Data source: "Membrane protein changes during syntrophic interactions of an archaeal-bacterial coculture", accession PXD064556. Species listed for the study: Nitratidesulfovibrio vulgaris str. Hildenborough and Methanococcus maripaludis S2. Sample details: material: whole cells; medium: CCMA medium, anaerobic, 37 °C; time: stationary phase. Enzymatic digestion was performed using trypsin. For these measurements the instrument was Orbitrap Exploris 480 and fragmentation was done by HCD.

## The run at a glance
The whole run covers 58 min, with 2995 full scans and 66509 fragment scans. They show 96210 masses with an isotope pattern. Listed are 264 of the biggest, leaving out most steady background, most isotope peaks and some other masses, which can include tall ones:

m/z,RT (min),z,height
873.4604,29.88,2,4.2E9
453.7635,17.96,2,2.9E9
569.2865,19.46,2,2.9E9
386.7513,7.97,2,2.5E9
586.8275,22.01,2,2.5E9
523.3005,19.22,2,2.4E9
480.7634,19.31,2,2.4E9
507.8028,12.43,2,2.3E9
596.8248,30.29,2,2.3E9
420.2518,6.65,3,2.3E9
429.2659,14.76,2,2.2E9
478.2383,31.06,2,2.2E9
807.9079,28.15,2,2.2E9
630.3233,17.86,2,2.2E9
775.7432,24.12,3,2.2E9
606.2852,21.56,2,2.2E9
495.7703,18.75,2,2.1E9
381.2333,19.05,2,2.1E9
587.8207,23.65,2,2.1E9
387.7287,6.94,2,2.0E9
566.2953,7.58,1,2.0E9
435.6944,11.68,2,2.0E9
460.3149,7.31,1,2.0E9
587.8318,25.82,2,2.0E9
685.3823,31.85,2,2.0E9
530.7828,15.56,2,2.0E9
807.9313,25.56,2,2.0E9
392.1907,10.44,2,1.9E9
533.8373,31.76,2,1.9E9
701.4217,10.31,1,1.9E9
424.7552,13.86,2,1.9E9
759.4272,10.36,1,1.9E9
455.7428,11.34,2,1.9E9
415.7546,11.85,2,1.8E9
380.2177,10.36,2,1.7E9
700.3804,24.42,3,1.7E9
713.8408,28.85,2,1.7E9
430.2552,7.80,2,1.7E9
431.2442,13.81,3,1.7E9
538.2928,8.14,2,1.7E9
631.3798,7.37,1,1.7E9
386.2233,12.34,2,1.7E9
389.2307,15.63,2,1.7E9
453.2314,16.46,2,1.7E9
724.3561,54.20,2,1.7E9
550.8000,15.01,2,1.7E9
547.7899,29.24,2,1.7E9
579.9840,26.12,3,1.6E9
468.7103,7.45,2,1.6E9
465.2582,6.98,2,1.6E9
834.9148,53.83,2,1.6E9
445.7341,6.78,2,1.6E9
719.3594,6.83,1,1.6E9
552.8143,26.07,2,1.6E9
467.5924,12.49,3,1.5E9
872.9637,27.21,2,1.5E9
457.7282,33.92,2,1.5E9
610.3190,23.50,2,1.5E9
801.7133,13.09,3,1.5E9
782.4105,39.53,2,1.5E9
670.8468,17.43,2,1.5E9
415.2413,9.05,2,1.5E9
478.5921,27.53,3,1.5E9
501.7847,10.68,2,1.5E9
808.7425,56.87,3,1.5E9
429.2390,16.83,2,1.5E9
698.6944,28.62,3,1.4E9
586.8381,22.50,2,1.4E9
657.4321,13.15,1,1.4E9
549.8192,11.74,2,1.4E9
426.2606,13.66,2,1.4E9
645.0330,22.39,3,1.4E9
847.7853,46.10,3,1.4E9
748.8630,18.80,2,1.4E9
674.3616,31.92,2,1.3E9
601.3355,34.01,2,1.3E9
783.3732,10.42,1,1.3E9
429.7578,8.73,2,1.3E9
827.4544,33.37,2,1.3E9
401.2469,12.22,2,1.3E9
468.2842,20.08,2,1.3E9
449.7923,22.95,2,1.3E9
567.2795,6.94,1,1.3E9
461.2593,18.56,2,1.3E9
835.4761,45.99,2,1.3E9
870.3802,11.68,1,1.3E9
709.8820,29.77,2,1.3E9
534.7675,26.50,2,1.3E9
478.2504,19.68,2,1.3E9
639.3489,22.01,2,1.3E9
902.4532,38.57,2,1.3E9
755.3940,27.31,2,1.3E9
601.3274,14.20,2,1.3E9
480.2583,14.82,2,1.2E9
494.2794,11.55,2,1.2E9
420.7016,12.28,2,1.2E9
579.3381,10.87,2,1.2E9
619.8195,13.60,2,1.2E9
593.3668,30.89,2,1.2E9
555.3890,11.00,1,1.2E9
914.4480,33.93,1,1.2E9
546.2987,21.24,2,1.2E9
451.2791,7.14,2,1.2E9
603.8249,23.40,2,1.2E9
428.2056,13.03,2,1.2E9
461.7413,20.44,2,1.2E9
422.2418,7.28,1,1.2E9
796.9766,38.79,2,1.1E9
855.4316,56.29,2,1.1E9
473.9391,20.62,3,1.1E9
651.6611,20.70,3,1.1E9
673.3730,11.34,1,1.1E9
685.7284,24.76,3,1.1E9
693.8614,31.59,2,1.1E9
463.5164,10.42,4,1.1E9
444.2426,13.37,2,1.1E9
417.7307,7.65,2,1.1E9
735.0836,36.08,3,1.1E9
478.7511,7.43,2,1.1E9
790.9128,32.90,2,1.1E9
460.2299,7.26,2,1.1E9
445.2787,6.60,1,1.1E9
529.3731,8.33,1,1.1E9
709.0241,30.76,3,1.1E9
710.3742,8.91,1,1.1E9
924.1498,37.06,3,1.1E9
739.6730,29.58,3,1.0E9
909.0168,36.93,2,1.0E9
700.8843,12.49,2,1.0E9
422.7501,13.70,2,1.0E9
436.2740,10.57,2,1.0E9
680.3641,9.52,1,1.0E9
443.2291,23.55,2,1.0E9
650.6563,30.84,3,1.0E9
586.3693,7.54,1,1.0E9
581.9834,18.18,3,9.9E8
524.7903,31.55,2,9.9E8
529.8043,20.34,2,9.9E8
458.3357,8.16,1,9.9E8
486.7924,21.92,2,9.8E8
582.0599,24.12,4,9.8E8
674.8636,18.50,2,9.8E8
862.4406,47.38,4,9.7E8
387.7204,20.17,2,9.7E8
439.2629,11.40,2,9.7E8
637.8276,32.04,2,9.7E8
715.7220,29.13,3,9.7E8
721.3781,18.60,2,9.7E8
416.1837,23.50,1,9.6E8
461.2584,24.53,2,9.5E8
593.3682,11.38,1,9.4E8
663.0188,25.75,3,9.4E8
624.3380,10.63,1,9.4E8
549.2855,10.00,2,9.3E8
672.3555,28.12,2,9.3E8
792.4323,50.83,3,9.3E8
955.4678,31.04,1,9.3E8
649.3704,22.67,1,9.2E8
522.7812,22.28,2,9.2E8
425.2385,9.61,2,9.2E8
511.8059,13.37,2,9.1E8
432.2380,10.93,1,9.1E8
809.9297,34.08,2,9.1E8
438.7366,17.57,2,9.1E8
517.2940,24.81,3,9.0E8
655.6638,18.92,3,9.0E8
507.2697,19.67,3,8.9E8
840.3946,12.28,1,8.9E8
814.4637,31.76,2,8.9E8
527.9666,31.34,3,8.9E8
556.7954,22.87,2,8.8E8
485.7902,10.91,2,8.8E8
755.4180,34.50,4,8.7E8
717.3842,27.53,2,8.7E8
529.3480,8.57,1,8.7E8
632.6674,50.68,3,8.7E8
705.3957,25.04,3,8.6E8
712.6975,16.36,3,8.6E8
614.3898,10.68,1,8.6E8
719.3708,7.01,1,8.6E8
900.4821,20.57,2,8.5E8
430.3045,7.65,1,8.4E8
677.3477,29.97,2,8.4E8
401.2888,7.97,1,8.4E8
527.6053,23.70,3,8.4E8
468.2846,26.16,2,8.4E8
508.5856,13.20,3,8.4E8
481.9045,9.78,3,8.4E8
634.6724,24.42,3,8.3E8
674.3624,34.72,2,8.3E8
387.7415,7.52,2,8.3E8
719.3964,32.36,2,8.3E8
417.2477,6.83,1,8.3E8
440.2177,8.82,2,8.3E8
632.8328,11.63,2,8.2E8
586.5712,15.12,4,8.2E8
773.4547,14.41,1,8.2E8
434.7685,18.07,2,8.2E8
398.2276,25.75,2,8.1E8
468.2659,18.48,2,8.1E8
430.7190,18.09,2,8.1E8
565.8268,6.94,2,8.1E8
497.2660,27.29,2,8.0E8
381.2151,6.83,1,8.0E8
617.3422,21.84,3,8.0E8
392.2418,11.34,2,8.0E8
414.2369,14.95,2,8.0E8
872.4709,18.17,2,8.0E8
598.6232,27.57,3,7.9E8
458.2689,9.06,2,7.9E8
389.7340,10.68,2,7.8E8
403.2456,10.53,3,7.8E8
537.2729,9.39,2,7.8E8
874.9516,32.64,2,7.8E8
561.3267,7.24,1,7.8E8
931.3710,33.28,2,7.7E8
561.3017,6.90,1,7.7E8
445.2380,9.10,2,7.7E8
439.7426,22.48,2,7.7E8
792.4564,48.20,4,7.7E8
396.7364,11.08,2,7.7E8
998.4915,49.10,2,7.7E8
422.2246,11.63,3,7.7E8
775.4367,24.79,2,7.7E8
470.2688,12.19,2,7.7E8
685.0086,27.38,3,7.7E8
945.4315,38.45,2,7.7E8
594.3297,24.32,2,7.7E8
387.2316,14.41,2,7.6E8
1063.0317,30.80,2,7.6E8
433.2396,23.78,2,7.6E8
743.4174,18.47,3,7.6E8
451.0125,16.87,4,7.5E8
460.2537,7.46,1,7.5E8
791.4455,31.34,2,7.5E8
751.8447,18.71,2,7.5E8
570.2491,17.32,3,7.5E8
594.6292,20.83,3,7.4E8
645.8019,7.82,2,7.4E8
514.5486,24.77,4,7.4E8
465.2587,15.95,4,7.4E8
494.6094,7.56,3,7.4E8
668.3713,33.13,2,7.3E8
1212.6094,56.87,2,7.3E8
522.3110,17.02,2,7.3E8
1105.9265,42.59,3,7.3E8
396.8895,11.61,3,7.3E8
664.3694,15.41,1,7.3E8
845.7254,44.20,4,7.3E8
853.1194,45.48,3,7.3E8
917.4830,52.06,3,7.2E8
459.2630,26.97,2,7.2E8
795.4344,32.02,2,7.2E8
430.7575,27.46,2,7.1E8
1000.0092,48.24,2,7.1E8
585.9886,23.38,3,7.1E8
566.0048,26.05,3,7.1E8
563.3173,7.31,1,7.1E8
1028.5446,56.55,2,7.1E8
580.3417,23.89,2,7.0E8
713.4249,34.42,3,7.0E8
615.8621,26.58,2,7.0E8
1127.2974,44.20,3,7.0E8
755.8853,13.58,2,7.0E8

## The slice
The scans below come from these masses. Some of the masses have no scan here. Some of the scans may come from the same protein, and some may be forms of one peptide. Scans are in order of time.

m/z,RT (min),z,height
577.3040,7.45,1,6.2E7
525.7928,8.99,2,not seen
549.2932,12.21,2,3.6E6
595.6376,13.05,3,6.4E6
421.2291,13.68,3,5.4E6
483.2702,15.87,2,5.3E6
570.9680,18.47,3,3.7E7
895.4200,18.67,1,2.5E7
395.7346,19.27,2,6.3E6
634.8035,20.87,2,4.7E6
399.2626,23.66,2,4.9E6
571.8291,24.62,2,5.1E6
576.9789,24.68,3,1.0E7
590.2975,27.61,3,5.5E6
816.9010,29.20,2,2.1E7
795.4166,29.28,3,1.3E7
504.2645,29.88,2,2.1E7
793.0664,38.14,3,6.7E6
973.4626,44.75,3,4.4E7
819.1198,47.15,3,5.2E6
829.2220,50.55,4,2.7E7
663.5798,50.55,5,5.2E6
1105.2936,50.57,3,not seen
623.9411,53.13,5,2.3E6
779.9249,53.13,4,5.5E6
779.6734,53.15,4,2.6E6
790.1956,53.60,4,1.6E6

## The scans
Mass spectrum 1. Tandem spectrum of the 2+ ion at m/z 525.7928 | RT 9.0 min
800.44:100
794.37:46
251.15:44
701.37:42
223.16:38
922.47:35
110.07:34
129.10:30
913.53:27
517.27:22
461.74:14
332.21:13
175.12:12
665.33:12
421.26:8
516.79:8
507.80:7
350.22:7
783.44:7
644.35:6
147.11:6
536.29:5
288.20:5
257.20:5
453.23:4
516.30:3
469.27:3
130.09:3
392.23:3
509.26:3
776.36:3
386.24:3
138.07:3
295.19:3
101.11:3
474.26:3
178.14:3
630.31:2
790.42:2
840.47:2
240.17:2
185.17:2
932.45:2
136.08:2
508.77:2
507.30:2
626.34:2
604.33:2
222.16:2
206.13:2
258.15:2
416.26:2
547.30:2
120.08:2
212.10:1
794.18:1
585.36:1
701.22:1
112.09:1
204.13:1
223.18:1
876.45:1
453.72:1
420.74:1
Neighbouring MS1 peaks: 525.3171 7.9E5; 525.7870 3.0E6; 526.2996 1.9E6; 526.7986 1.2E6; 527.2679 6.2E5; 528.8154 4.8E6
Peak assignments: [(175.12, "y1"), (644.35, "y7"), (701.37, "y8"), (800.44, "y9"), (913.53, "y10"), (251.15, "b2"), (350.22, "b3"), (332.21, "b3-H2O"), (223.16, "a2"), (516.79, "p-H2O(2+)"), (110.07, "immonium H"), (112.09, "immonium R-NH3")]
Leading candidate: HLVGGAGNVAR
How sure: 0.98
Other contenders: none close

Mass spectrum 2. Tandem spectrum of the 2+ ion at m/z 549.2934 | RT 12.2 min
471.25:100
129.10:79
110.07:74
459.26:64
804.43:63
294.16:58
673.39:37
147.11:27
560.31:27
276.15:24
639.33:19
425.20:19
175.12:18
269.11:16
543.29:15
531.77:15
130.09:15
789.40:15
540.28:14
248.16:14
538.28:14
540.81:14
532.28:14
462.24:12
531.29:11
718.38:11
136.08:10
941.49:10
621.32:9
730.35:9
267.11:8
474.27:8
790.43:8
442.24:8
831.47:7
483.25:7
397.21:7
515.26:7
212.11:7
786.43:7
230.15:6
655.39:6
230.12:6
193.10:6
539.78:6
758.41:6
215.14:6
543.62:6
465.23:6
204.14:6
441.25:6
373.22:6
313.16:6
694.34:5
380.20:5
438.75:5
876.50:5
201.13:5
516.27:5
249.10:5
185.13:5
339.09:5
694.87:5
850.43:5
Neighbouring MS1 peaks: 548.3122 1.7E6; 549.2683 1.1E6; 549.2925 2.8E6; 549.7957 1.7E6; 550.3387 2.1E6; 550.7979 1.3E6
Peak assignments: [(147.11, "y1"), (248.16, "y2"), (459.26, "y4"), (560.31, "y5"), (673.39, "y6"), (804.43, "y7"), (941.49, "y8"), (471.25, "y8(2+)"), (294.16, "b3"), (425.20, "b4"), (538.28, "b5"), (639.33, "b6"), (850.43, "b8"), (130.09, "y1-NH3"), (230.15, "y2-H2O"), (655.39, "y6-H2O"), (462.24, "y8-H2O(2+)"), (276.15, "b3-H2O"), (621.32, "b6-H2O"), (718.38, "b7-H2O"), (129.10, "a2"), (397.21, "a4"), (540.28, "p-H2O(2+)"), (212.11, "internal PN"), (215.14, "internal LT"), (269.11, "internal HM"), (110.07, "immonium H")]
Leading candidate: GVHMLTPNTK
How sure: 0.99
Other contenders: none close

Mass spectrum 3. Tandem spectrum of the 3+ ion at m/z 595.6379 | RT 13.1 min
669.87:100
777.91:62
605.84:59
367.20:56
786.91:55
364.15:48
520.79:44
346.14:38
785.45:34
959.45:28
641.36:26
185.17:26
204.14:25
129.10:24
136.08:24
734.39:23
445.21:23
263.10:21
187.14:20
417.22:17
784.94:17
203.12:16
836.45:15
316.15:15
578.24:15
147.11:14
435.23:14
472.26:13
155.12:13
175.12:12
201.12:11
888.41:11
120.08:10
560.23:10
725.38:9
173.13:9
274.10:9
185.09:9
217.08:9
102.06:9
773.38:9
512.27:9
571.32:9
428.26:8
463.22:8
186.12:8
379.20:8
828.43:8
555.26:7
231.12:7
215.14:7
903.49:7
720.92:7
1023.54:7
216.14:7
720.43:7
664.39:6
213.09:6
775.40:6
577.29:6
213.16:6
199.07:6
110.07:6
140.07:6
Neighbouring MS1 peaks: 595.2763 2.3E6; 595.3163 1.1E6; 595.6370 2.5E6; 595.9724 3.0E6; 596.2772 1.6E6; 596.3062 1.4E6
Peak assignments: [(175.12, "y1"), (472.26, "y8(2+)"), (520.79, "y9(2+)"), (605.84, "y11(2+)"), (641.36, "y12(2+)"), (669.87, "y13(2+)"), (734.39, "y14(2+)"), (777.91, "y15(2+)"), (828.43, "y16(2+)"), (1023.54, "y9-NH3"), (512.27, "y9-NH3(2+)"), (725.38, "y14-H2O(2+)"), (213.09, "b2-H2O"), (102.06, "a1"), (274.10, "internal SEG")]
Leading candidate: ETSEGAGLPAGNREQIR
How sure: 0.99
Other contenders: none close
Likely co-fragmented peptide: VMADSDVPAER, 2+, precursor 595.28. Ions: y5 571.32, y7 773.38, y8 888.41, y9 959.45

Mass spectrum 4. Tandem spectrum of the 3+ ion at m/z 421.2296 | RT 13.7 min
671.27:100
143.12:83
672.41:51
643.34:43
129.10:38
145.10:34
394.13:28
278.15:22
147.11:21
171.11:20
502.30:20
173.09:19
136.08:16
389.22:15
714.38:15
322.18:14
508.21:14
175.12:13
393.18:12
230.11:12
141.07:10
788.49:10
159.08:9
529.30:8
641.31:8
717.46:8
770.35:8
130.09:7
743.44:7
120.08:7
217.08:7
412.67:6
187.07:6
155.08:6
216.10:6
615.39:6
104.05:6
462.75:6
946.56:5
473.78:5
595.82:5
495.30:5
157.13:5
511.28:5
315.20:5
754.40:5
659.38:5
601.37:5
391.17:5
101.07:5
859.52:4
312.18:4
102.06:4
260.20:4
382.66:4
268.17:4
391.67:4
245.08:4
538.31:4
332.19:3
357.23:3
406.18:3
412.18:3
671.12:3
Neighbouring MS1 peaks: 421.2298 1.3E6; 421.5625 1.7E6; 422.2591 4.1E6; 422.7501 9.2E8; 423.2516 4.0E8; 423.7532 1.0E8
Peak assignments: [(147.11, "y1"), (260.20, "y2"), (717.46, "y6"), (788.49, "y7"), (859.52, "y8"), (946.56, "y9"), (473.78, "y9(2+)"), (538.31, "y10(2+)"), (595.82, "y11(2+)"), (187.07, "b2"), (129.10, "y1-H2O"), (130.09, "y1-NH3"), (529.30, "y10-H2O(2+)"), (159.08, "a2"), (102.06, "immonium E")]
Leading candidate: ADESAASKELLK
How sure: 0.90
Other contenders: none close

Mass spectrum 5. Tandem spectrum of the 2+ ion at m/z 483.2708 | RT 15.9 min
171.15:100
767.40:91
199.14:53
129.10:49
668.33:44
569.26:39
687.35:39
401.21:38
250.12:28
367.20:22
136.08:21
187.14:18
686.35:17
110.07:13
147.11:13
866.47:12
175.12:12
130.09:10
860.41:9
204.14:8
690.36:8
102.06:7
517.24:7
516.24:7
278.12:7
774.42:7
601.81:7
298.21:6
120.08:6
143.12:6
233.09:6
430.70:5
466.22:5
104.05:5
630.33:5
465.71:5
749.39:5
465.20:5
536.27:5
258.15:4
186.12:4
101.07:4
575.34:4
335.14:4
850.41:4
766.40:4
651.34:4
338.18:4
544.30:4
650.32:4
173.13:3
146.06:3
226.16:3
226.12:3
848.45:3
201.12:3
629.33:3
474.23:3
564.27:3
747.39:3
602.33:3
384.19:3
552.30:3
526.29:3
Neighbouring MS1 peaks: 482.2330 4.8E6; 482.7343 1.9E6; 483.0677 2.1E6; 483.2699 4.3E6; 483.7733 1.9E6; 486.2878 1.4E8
Peak assignments: [(147.11, "y1"), (204.14, "y2"), (367.20, "y3"), (569.26, "y5"), (668.33, "y6"), (767.40, "y7"), (866.47, "y8"), (199.14, "b2"), (298.21, "b3"), (129.10, "y1-H2O"), (130.09, "y1-NH3"), (186.12, "y2-H2O"), (465.20, "y4-NH3"), (650.32, "y6-H2O"), (171.15, "a2"), (136.08, "immonium Y")]
Leading candidate: VVVVSDYGK
How sure: 0.99
Other contenders: none close
Likely co-fragmented peptide: NYGIDPER, 2+, precursor 482.23. Ions: y1 175.12, b2 278.12, b3 335.14, y3 401.21, y5 629.33, y6 686.35

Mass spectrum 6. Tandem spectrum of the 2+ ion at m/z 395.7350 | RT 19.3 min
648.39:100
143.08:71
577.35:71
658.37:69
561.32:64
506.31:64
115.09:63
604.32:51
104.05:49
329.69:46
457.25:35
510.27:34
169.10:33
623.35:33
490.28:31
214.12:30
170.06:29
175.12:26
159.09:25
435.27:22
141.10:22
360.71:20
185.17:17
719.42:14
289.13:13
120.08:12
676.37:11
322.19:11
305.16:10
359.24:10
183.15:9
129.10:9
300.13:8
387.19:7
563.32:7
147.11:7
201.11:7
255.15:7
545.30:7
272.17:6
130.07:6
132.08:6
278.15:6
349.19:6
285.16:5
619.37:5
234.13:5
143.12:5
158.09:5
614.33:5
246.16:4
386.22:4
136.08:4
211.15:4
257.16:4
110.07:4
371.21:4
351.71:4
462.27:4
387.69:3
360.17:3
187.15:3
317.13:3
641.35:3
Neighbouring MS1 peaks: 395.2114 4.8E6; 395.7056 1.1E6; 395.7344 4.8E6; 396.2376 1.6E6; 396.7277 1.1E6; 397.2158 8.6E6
Peak assignments: [(175.12, "y1"), (322.19, "y2"), (435.27, "y3"), (506.31, "y4"), (577.35, "y5"), (648.39, "y6"), (719.42, "y7"), (143.08, "b2"), (214.12, "b3"), (285.16, "b4"), (158.09, "y1-NH3"), (305.16, "y2-NH3"), (351.71, "y7-NH3(2+)"), (115.09, "a2"), (257.16, "a4"), (120.08, "immonium F")]
Leading candidate: AAAAAIFR
How sure: 0.99
Other contenders: none close
Likely co-fragmented peptide: MPAMLAR, 2+, precursor 395.21. Ions: y2 246.16, y3 359.24, y4 490.28, y5 561.32, y6 658.37

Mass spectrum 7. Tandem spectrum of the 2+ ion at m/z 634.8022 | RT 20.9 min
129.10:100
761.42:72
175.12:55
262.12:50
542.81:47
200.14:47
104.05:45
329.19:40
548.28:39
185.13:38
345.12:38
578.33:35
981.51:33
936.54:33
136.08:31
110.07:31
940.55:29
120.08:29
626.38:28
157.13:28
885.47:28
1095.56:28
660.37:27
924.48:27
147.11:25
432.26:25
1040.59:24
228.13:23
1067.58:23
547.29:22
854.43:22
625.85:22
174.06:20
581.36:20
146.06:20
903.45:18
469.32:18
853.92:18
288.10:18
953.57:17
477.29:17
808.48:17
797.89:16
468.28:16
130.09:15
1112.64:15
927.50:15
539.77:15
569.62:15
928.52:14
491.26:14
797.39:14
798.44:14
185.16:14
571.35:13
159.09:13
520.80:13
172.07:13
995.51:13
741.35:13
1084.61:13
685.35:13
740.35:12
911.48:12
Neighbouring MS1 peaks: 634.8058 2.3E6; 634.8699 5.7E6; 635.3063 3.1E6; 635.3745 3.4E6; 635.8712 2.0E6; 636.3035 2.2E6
Peak assignments: [(175.12, "y1"), (432.26, "y3"), (547.29, "y4"), (660.37, "y5"), (761.42, "y6"), (924.48, "y7"), (981.51, "y8"), (491.26, "y8(2+)"), (1095.56, "y9"), (548.28, "y9(2+)"), (174.06, "b1"), (288.10, "b2"), (345.12, "b3"), (539.77, "y9-NH3(2+)"), (146.06, "a1"), (104.05, "immonium M"), (136.08, "immonium Y")]
Leading candidate: [Acetyl]-MNGYTIDKER
How sure: 0.99
Other contenders: none close

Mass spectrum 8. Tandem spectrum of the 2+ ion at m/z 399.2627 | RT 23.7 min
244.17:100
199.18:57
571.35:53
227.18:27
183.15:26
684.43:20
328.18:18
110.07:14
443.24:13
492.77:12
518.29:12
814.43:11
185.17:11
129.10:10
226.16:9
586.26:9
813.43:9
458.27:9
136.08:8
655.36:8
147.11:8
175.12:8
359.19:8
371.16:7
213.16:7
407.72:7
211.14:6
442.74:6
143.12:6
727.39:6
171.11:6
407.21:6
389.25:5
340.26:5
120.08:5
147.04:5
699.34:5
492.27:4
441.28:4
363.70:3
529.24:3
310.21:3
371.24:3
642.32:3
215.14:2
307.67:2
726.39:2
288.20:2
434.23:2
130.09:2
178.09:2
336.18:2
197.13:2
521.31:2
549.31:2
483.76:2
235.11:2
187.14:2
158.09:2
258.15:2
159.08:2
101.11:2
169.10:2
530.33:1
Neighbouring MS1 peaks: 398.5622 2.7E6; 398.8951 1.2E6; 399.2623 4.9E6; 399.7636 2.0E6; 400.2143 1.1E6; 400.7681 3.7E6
Peak assignments: [(147.11, "y1"), (244.17, "y2"), (359.19, "y3"), (458.27, "y4"), (571.35, "y5"), (684.43, "y6"), (227.18, "b2"), (340.26, "b3"), (129.10, "y1-H2O"), (130.09, "y1-NH3"), (226.16, "y2-H2O"), (199.18, "a2"), (185.17, "internal LV-CO"), (213.16, "internal LV"), (441.28, "internal LLVD"), (101.11, "immonium K")]
Leading candidate: LLLVDPK
How sure: 0.50
Other contenders: LILVDPK - 0.50
Mass alone cannot separate the I and L versions.

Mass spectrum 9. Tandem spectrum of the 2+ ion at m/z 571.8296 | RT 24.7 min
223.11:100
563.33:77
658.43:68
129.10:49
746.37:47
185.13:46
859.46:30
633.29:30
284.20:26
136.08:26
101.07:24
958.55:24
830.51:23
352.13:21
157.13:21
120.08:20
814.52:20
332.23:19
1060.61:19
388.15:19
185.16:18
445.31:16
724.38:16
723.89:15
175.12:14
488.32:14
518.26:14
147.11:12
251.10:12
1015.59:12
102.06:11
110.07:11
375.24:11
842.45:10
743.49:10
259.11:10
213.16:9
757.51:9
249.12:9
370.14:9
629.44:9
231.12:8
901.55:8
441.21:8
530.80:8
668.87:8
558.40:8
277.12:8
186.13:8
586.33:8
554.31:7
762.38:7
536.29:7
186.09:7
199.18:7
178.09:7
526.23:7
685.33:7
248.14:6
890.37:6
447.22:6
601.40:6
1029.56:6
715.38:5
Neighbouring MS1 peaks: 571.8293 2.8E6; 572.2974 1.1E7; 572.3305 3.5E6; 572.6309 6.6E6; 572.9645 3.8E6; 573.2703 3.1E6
Peak assignments: [(147.11, "y1"), (447.22, "y4"), (518.26, "y5"), (633.29, "y6"), (746.37, "y7"), (859.46, "y8"), (1029.56, "y10"), (185.13, "b2"), (284.20, "b3"), (129.10, "y1-H2O"), (157.13, "a2")]
Leading candidate: LAVLIDADNAK
How sure: 0.99
Other contenders: none close
Likely co-fragmented peptide: SYQFETESNALIGKK, 3+, precursor 572.30. Ions: b2 251.10, y3 332.23, y4 445.31, b4 526.23, y5 558.40, y6 629.44, y8 830.51, y10 1060.61

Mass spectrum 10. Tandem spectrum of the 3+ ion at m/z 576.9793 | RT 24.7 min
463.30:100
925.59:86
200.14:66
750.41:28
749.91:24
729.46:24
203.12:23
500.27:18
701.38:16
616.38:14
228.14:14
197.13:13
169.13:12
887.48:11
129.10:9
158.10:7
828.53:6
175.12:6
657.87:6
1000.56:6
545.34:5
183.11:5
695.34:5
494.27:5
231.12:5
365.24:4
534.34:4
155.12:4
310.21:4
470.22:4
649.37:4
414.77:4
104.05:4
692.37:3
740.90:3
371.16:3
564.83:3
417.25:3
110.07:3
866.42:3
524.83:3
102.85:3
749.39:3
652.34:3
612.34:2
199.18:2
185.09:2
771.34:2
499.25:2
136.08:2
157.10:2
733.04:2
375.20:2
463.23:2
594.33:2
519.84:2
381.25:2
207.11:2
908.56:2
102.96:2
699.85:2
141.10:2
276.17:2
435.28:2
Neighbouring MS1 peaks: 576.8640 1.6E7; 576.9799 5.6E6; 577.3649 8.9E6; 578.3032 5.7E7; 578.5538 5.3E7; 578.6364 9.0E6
Peak assignments: [(175.12, "y1"), (534.34, "y4"), (649.37, "y5"), (750.41, "y6"), (887.48, "y7"), (1000.56, "y8"), (564.83, "y9(2+)"), (657.87, "y11(2+)"), (701.38, "y12(2+)"), (749.91, "y13(2+)"), (500.27, "y13(3+)"), (231.12, "b2"), (692.37, "y12-H2O(2+)"), (740.90, "y13-H2O(2+)"), (203.12, "a2"), (371.16, "internal PSAD"), (499.25, "internal PSADK"), (612.34, "internal PSADKL"), (104.05, "immonium M"), (110.07, "immonium H")]
Leading candidate: MVPSADKLHTDVFLR
How sure: 0.99
Other contenders: none close
Likely co-fragmented peptide: NIPVIAKLER, 2+, precursor 576.86. Ions: b2 228.14, y3 417.25, y4 545.34, y5 616.38, y6 729.46, y7 828.53, y8 925.59

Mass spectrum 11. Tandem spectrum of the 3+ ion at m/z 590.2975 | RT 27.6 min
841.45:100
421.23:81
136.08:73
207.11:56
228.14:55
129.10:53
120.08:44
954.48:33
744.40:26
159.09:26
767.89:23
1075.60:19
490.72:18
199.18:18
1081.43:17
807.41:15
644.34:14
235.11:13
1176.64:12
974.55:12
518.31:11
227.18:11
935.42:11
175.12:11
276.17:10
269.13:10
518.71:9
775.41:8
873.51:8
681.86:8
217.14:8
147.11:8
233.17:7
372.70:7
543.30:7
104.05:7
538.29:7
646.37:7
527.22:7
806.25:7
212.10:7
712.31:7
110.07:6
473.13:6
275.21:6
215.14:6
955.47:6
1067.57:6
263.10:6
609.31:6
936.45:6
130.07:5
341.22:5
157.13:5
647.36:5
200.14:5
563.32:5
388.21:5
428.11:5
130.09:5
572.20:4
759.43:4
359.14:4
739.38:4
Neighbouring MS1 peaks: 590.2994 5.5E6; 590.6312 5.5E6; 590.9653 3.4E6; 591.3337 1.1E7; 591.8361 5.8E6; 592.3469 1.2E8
Peak assignments: [(147.11, "y1"), (275.21, "y2"), (518.31, "y4"), (646.37, "y5"), (873.51, "y7"), (974.55, "y8"), (1075.60, "y9"), (1176.64, "y10"), (681.86, "y11(2+)"), (739.38, "y12(2+)"), (767.89, "y13(2+)"), (235.11, "b2"), (129.10, "y1-H2O"), (130.09, "y1-NH3"), (207.11, "a2"), (359.14, "internal GDW"), (136.08, "immonium Y"), (159.09, "immonium W")]
Leading candidate: AYGDWTTTNLQGWKK
How sure: 0.99
Other contenders: none close

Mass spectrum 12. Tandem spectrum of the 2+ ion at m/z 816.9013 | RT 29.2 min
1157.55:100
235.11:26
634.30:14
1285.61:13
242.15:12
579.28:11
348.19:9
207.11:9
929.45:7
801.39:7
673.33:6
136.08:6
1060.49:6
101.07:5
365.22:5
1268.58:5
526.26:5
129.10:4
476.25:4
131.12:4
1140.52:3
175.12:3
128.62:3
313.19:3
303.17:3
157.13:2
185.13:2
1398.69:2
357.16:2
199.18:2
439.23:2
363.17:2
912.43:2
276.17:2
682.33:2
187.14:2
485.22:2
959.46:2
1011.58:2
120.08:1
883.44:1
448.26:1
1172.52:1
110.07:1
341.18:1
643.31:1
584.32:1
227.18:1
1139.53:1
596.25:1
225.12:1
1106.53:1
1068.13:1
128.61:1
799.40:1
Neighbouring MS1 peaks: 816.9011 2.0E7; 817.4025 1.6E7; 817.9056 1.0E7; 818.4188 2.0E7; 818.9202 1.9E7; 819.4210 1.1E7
Peak assignments: [(175.12, "y1"), (276.17, "y2"), (439.23, "y3"), (526.26, "y4"), (673.33, "y5"), (801.39, "y6"), (929.45, "y7"), (1060.49, "y8"), (1157.55, "y9"), (579.28, "y9(2+)"), (1285.61, "y10"), (643.31, "y10(2+)"), (1398.69, "y11"), (235.11, "b2"), (348.19, "b3"), (476.25, "b4"), (912.43, "y7-NH3"), (1139.53, "y9-H2O"), (1140.52, "y9-NH3"), (1268.58, "y10-NH3"), (634.30, "y10-H2O(2+)"), (207.11, "a2"), (448.26, "a4"), (157.13, "internal AI-CO"), (185.13, "internal AI"), (242.15, "internal IQ"), (313.19, "internal AIQ"), (357.16, "internal QPM"), (363.17, "internal QFS"), (485.22, "internal QPMQ"), (101.07, "immonium Q"), (120.08, "immonium F"), (136.08, "immonium Y")]
Leading candidate: YAIQPMQQFSYTR
How sure: 0.99
Other contenders: none close

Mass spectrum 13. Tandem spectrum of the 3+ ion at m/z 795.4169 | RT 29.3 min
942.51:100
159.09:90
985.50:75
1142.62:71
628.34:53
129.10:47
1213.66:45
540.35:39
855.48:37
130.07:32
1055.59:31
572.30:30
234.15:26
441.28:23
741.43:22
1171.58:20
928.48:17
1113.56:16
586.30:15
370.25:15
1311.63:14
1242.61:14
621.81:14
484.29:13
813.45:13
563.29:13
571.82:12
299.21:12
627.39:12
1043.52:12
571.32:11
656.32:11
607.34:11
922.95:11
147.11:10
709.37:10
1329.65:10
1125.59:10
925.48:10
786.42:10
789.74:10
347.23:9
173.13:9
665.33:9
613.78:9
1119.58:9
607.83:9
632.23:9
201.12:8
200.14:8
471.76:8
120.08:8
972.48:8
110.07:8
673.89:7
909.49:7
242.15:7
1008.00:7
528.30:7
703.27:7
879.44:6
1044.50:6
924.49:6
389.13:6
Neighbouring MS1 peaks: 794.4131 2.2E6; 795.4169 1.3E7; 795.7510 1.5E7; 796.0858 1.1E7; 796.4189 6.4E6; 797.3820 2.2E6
Peak assignments: [(147.11, "y1"), (234.15, "y2"), (347.23, "y3"), (484.29, "y4"), (571.32, "y5"), (628.34, "y6"), (741.43, "y7"), (855.48, "y8"), (942.51, "y9"), (471.76, "y9(2+)"), (1055.59, "y10"), (528.30, "y10(2+)"), (1142.62, "y11"), (571.82, "y11(2+)"), (1213.66, "y12"), (607.34, "y12(2+)"), (922.95, "y18(2+)"), (972.48, "y19(2+)"), (1008.00, "y20(2+)"), (1043.52, "y21(2+)"), (200.14, "b2"), (299.21, "b3"), (370.25, "b4"), (441.28, "b5"), (540.35, "b6"), (627.39, "b7"), (813.45, "b9"), (928.48, "b10"), (985.50, "b11"), (1171.58, "b12"), (586.30, "b12(2+)"), (1242.61, "b13"), (621.81, "b13(2+)"), (1329.65, "b14"), (665.33, "b14(2+)"), (1119.58, "b23(2+)"), (129.10, "y1-H2O"), (924.49, "y9-H2O"), (925.48, "y9-NH3"), (1125.59, "y11-NH3"), (1311.63, "b14-H2O"), (656.32, "b14-H2O(2+)"), (789.74, "p-NH3(3+)"), (173.13, "internal SL-CO"), (201.12, "internal SL"), (242.15, "internal AVA"), (389.13, "internal SGED"), (110.07, "immonium H"), (159.09, "immonium W")]
Leading candidate: KAVAAVSGEDGWASLSNLGSHISK
How sure: 0.99
Other contenders: none close

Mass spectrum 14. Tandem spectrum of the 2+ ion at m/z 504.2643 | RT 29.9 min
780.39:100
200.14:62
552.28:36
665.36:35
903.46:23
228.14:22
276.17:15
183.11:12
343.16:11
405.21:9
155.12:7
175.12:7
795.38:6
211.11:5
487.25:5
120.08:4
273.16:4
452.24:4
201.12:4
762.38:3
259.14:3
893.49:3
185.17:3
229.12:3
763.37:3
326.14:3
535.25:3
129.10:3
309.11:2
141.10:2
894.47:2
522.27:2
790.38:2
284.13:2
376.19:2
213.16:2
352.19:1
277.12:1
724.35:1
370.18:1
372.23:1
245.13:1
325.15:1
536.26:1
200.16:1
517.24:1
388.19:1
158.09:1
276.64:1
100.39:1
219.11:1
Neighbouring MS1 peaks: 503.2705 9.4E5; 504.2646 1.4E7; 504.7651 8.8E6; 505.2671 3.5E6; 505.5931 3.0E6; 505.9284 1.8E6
Peak assignments: [(175.12, "y1"), (276.17, "y2"), (405.21, "y3"), (552.28, "y4"), (276.64, "y4(2+)"), (665.36, "y5"), (780.39, "y6"), (228.14, "b2"), (343.16, "b3"), (158.09, "y1-NH3"), (259.14, "y2-NH3"), (388.19, "y3-NH3"), (535.25, "y4-NH3"), (762.38, "y6-H2O"), (763.37, "y6-NH3"), (211.11, "b2-NH3"), (325.15, "b3-H2O"), (326.14, "b3-NH3"), (200.14, "a2"), (201.12, "internal LD-CO"), (229.12, "internal LD"), (277.12, "internal FE"), (376.19, "internal DIF"), (120.08, "immonium F")]
Leading candidate: NLDIFETR
How sure: 0.99
Other contenders: none close

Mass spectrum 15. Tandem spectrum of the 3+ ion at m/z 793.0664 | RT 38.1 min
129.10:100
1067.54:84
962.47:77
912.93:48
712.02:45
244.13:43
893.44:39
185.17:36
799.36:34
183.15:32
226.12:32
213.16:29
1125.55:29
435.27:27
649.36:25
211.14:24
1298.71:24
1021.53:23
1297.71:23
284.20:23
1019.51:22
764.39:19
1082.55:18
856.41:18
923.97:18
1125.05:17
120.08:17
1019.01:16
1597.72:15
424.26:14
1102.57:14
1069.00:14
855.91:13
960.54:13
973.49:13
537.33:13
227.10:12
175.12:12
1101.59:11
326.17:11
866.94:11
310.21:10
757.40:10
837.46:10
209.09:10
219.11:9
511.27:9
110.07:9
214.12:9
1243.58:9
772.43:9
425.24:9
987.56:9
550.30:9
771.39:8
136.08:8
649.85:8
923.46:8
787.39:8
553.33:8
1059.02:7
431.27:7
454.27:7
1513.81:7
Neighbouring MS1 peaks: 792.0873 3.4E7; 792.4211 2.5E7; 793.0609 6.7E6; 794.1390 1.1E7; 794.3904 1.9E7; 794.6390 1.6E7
Peak assignments: none made
Leading candidate: unidentified

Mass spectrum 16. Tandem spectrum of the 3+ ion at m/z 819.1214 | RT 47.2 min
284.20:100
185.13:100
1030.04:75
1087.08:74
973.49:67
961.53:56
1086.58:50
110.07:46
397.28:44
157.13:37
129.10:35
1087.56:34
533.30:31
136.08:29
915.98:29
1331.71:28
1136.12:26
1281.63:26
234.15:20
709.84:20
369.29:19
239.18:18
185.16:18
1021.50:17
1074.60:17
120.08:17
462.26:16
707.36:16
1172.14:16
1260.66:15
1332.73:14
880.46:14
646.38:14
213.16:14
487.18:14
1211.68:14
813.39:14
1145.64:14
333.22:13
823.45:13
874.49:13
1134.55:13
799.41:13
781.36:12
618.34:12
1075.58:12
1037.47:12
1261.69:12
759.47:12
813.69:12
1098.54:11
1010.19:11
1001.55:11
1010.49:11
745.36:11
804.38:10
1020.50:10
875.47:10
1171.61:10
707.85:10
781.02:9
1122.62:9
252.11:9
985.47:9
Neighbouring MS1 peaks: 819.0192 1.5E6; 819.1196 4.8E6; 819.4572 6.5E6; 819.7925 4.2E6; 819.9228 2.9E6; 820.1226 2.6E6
Peak assignments: [(234.15, "y2"), (333.22, "y3"), (462.26, "y4"), (533.30, "y5"), (646.38, "y6"), (759.47, "y7"), (874.49, "y8"), (961.53, "y9"), (1074.60, "y10"), (1145.64, "y11"), (1260.66, "y12"), (1331.71, "y13"), (880.46, "y17(2+)"), (915.98, "y18(2+)"), (973.49, "y19(2+)"), (1030.04, "y20(2+)"), (1086.58, "y21(2+)"), (1136.12, "y22(2+)"), (185.13, "b2"), (284.20, "b3"), (397.28, "b4"), (129.10, "y1-H2O"), (157.13, "a2"), (369.29, "a4"), (213.16, "internal VL"), (1087.08, "y21(2+) iso1")]
Leading candidate: LAVLIDADNAKADAISDLLAEVSK
How sure: 0.99
Other contenders: none close

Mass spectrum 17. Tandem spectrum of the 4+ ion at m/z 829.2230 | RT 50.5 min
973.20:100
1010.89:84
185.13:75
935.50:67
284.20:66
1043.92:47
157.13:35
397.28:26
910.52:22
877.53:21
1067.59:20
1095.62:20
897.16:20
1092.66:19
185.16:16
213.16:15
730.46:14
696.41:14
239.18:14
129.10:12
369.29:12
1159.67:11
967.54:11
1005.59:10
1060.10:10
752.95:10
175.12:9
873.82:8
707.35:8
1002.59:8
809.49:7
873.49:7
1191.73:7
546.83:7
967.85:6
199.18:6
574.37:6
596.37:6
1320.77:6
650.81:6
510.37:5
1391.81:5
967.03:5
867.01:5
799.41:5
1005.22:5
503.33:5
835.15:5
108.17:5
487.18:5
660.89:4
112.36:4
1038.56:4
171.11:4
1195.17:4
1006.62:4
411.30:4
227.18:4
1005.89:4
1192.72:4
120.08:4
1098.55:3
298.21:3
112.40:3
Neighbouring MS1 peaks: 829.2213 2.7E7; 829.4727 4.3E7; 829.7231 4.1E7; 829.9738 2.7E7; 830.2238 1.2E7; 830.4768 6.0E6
Relative to scan 16, this peptide measures about 858.52 Da heavier. The peaks in common include that scan's b2, b3 and b4. Moved by the same mass: that scan's y2 to 1092.66 (y10 here), y3 to 1191.73 (y11 here), y4 to 1320.77 (y12 here), y5 to 1391.81 (y13 here).
Peak assignments: [(175.12, "y1"), (574.37, "y5"), (730.46, "y7"), (877.53, "y8"), (1092.66, "y10"), (546.83, "y10(2+)"), (1191.73, "y11"), (596.37, "y11(2+)"), (1320.77, "y12"), (660.89, "y12(2+)"), (1391.81, "y13"), (696.41, "y13(2+)"), (752.95, "y14(2+)"), (809.49, "y15(2+)"), (867.01, "y16(2+)"), (910.52, "y17(2+)"), (1002.59, "y19(2+)"), (1060.10, "y20(2+)"), (1095.62, "y21(2+)"), (1159.67, "y22(2+)"), (1195.17, "y23(2+)"), (835.15, "y24(3+)"), (897.16, "y26(3+)"), (935.50, "y27(3+)"), (973.20, "y28(3+)"), (1010.89, "y29(3+)"), (1043.92, "y30(3+)"), (1067.59, "y31(3+)"), (185.13, "b2"), (284.20, "b3"), (397.28, "b4"), (510.37, "b5"), (157.13, "a2"), (369.29, "a4"), (171.11, "internal AV"), (199.18, "internal LI-CO"), (213.16, "internal VL"), (227.18, "internal LI"), (298.21, "internal LLA"), (120.08, "immonium F")]
Leading candidate: LAVLIDADNAKADAISDLLAEVSKFGVATVKR
How sure: 0.99
Other contenders: none close

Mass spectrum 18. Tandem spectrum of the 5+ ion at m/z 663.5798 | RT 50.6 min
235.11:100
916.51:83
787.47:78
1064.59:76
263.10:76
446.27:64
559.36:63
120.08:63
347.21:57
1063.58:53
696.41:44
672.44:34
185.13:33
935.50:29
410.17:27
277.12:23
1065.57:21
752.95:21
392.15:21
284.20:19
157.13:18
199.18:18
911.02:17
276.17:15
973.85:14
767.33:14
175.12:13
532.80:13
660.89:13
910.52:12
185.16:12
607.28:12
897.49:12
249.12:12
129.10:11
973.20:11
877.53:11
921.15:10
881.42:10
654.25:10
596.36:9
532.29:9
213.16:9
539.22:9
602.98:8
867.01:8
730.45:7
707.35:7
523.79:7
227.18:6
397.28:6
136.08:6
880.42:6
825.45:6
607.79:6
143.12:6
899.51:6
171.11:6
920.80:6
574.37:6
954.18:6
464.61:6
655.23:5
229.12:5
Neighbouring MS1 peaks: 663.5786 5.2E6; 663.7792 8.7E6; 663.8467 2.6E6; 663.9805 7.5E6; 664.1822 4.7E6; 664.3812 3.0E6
The same neutral mass as scan 17, in a different charge state and at about the same time. The peaks in common include scan 17's y11(2+), y12(2+), y13(2+), y14(2+), y16(2+), y17(2+), y27(3+) and y28(3+).
Peak assignments: [(175.12, "y1"), (574.37, "y5"), (730.45, "y7"), (877.53, "y8"), (596.36, "y11(2+)"), (660.89, "y12(2+)"), (696.41, "y13(2+)"), (464.61, "y13(3+)"), (752.95, "y14(2+)"), (867.01, "y16(2+)"), (910.52, "y17(2+)"), (935.50, "y27(3+)"), (973.20, "y28(3+)"), (185.13, "b2"), (284.20, "b3"), (397.28, "b4"), (157.13, "a2"), (120.08, "immonium F"), (911.02, "y17(2+) iso1")]
Leading candidate: LAVLIDADNAKADAISDLLAEVSKFGVATVKR
How sure: 0.90
Other contenders: none close
Likely co-fragmented peptide: DFFEDLLVATR, 2+, precursor 663.35. Ions: b2 263.10, y2 276.17, y3 347.21, b3 410.17, y4 446.27, y5 559.36, b5 654.25, y6 672.44, b6 767.33, y7 787.47, b7 880.42, y8 916.51, y9 1063.58

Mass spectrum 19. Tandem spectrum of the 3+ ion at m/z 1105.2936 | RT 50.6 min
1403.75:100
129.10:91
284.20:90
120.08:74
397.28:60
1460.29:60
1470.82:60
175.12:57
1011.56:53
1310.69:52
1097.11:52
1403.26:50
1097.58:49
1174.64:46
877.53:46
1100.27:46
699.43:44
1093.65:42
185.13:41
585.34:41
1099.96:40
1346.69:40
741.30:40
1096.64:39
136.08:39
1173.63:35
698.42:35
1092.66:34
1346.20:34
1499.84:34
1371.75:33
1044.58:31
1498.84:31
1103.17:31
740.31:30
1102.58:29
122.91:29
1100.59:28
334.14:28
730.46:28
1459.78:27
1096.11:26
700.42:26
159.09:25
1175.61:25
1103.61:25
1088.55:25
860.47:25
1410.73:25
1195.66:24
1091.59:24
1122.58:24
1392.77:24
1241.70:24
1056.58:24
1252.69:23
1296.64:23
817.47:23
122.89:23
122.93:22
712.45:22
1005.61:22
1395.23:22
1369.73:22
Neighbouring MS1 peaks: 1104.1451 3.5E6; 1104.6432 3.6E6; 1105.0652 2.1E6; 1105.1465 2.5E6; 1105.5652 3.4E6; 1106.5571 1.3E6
The same neutral mass as scan 18, at another charge and at about the same time. Recurring here: scan 18's b2, b3, b4, y1, y7 and y8.
Peak assignments: [(175.12, "y1"), (730.46, "y7"), (877.53, "y8"), (1005.61, "y9"), (1092.66, "y10"), (185.13, "b2"), (284.20, "b3"), (397.28, "b4"), (1310.69, "b13"), (712.45, "y7-H2O"), (120.08, "immonium F"), (1093.65, "y10 iso1")]
Leading candidate: LAVLIDADNAKADAISDLLAEVSKFGVATVKR
How sure: 0.90
Other contenders: none close

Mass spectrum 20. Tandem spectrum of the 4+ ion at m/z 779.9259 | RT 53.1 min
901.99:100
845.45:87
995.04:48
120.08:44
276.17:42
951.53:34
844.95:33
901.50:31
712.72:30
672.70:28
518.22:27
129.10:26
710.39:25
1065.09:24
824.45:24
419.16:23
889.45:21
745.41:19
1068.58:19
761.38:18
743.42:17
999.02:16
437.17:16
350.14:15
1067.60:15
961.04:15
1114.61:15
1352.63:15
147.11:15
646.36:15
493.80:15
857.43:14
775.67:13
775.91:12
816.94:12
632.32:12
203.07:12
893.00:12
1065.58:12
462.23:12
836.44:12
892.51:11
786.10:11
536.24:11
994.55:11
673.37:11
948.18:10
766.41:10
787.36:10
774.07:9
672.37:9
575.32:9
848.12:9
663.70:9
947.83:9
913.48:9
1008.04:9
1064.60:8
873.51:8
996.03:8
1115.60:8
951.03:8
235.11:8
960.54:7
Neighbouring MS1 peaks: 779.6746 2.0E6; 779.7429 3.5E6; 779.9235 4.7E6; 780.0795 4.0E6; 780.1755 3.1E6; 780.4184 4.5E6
Peak assignments: [(276.17, "y2"), (462.23, "y4"), (575.32, "y5"), (646.36, "y6"), (761.38, "y7"), (889.45, "y8"), (960.54, "y17(2+)"), (787.36, "b7"), (1008.04, "b19(2+)"), (672.37, "b19(3+)"), (951.53, "y17-H2O(2+)"), (999.02, "b19-H2O(2+)"), (961.04, "y17(2+) iso1")]
Leading candidate: IDREDASPVGGVHLDRLLALVQDALADTR via the M+1 peak
How sure: 0.90
Other contenders: none close

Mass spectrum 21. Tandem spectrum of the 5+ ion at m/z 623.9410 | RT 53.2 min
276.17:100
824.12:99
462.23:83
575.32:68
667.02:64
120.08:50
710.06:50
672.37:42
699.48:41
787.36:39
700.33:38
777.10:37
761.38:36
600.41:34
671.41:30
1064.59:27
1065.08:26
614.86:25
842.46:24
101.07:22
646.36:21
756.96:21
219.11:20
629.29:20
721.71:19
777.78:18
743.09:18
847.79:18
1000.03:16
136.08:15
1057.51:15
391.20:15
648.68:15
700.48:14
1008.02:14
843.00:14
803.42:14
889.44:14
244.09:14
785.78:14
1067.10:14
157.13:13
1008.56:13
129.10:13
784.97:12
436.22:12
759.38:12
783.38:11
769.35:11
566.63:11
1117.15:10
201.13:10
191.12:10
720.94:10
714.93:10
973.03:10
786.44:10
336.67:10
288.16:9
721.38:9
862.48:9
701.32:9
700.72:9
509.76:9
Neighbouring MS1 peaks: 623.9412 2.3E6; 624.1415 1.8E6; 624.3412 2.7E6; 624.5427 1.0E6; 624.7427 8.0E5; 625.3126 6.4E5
Peak assignments: [(276.17, "y2"), (391.20, "y3"), (462.23, "y4"), (575.32, "y5"), (288.16, "y5(2+)"), (646.36, "y6"), (761.38, "y7"), (889.44, "y8"), (1067.10, "y20(2+)"), (777.10, "y22(3+)"), (629.29, "b5"), (700.33, "b6"), (787.36, "b7"), (648.68, "b18(3+)"), (672.37, "b19(3+)"), (1064.59, "b20(2+)"), (710.06, "b20(3+)"), (743.09, "b21(3+)"), (785.78, "b22(3+)"), (824.12, "b23(3+)"), (847.79, "b24(3+)"), (436.22, "y8-H2O(2+)"), (769.35, "b7-H2O"), (201.13, "a2"), (244.09, "internal QD"), (101.07, "immonium Q")]
Leading candidate: IDREDASPVGGVHLDRLLALVQDALADTR
How sure: 0.99
Other contenders: none close

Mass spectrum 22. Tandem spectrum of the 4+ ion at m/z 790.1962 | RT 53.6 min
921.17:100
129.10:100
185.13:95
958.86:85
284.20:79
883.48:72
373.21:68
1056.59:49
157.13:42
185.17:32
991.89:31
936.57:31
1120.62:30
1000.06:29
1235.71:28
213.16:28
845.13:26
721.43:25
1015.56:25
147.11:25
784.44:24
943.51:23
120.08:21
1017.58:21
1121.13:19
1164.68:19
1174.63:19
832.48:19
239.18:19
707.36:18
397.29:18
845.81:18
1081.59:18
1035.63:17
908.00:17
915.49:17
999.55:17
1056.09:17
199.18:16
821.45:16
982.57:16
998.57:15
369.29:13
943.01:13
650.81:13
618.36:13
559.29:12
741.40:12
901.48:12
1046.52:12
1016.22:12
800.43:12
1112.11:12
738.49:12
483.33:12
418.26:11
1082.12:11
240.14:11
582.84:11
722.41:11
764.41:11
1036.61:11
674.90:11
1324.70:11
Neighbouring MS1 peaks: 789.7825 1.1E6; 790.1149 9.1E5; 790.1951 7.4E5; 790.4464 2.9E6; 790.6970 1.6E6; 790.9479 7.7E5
Against scan 19, this peptide measures about 156.10 Da lighter. Recurring here: that scan's b2, b3 and b4. Moved by the same mass: scan 19's y8 to 721.43 (y7 here), y10 to 936.57 (y9 here).
Peak assignments: [(147.11, "y1"), (418.26, "y4"), (721.43, "y7"), (936.57, "y9"), (1035.63, "y10"), (1164.68, "y11"), (582.84, "y11(2+)"), (1235.71, "y12"), (618.36, "y12(2+)"), (674.90, "y13(2+)"), (832.48, "y16(2+)"), (1017.58, "y20(2+)"), (821.45, "y24(3+)"), (845.13, "y25(3+)"), (1324.70, "y26(2+)"), (883.48, "y26(3+)"), (921.17, "y27(3+)"), (958.86, "y28(3+)"), (991.89, "y29(3+)"), (1015.56, "y30(3+)"), (185.13, "b2"), (284.20, "b3"), (397.29, "b4"), (129.10, "y1-H2O"), (157.13, "a2"), (369.29, "a4"), (185.17, "internal VL-CO"), (213.16, "internal VL"), (120.08, "immonium F")]
Leading candidate: LAVLIDADNAKADAISDLLAEVSKFGVATVK
How sure: 0.99
Other contenders: none close
Likely co-fragmented peptide: KQLLAALQDIVKDMGLAWPEK, 3+, precursor 789.78. Ions: y3 373.21, b4 483.33, y4 559.29, b7 738.49

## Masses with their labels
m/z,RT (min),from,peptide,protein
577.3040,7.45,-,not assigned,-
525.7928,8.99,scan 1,HLVGGAGNVAR,"ADP-heptose synthase, putative (Q725R3)"
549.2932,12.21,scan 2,GVHMLTPNTK,"ADP-heptose synthase, putative (Q725R3)"
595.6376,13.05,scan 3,ETSEGAGLPAGNREQIR,"ADP-heptose synthase, putative (Q725R3)"
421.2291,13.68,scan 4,ADESAASKELLK,HTH OST-type domain-containing protein (Q72FX2)
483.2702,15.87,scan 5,VVVVSDYGK,"ADP-heptose synthase, putative (Q725R3)"
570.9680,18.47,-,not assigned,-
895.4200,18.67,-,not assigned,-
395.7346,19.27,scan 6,AAAAAIFR,"ADP-heptose synthase, putative (Q725R3)"
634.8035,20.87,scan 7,[Acetyl]-MNGYTIDKER,"ADP-heptose synthase, putative (Q725R3)"
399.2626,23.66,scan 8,LLLVDPK (I or L uncertain),"ADP-heptose synthase, putative (Q725R3)"
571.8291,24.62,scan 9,LAVLIDADNAK,HTH OST-type domain-containing protein (Q72FX2)
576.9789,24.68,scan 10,MVPSADKLHTDVFLR,HTH OST-type domain-containing protein (Q72FX2)
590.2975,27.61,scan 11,AYGDWTTTNLQGWKK,HTH OST-type domain-containing protein (Q72FX2)
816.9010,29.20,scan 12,YAIQPMQQFSYTR,HTH OST-type domain-containing protein (Q72FX2)
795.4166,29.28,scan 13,KAVAAVSGEDGWASLSNLGSHISK,HTH OST-type domain-containing protein (Q72FX2)
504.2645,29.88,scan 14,NLDIFETR,HTH OST-type domain-containing protein (Q72FX2)
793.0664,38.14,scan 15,not assigned,-
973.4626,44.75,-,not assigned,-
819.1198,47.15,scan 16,LAVLIDADNAKADAISDLLAEVSK,HTH OST-type domain-containing protein (Q72FX2)
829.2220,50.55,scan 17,LAVLIDADNAKADAISDLLAEVSKFGVATVKR,HTH OST-type domain-containing protein (Q72FX2)
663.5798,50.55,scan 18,LAVLIDADNAKADAISDLLAEVSKFGVATVKR,HTH OST-type domain-containing protein (Q72FX2)
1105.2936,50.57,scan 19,LAVLIDADNAKADAISDLLAEVSKFGVATVKR,HTH OST-type domain-containing protein (Q72FX2)
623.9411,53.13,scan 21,IDREDASPVGGVHLDRLLALVQDALADTR,"ADP-heptose synthase, putative (Q725R3)"
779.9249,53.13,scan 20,IDREDASPVGGVHLDRLLALVQDALADTR via the M+1 peak,"ADP-heptose synthase, putative (Q725R3)"
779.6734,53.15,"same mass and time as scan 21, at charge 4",IDREDASPVGGVHLDRLLALVQDALADTR,"ADP-heptose synthase, putative (Q725R3)"
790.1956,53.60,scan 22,LAVLIDADNAKADAISDLLAEVSKFGVATVK,HTH OST-type domain-containing protein (Q72FX2)

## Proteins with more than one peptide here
- Scans 1, 2, 3, 5, 6, 7, 8, 20 and 21: 8 peptides of ADP-heptose synthase, putative (DVU_3361, Q725R3, Nitratidesulfovibrio vulgaris). These scans cover residues 1-10, 58-68, 129-166, 189-195 and 204-238 of its 341 residues.
- Scans 4, 9, 10, 11, 12, 13, 14, 16, 17, 18, 19 and 22: 10 peptides of HTH OST-type domain-containing protein (DVU_0091, Q72FX2, Nitratidesulfovibrio vulgaris). These scans cover residues 3-49, 54-66, 154-165, 169-192 and 213-235 of its 240 residues.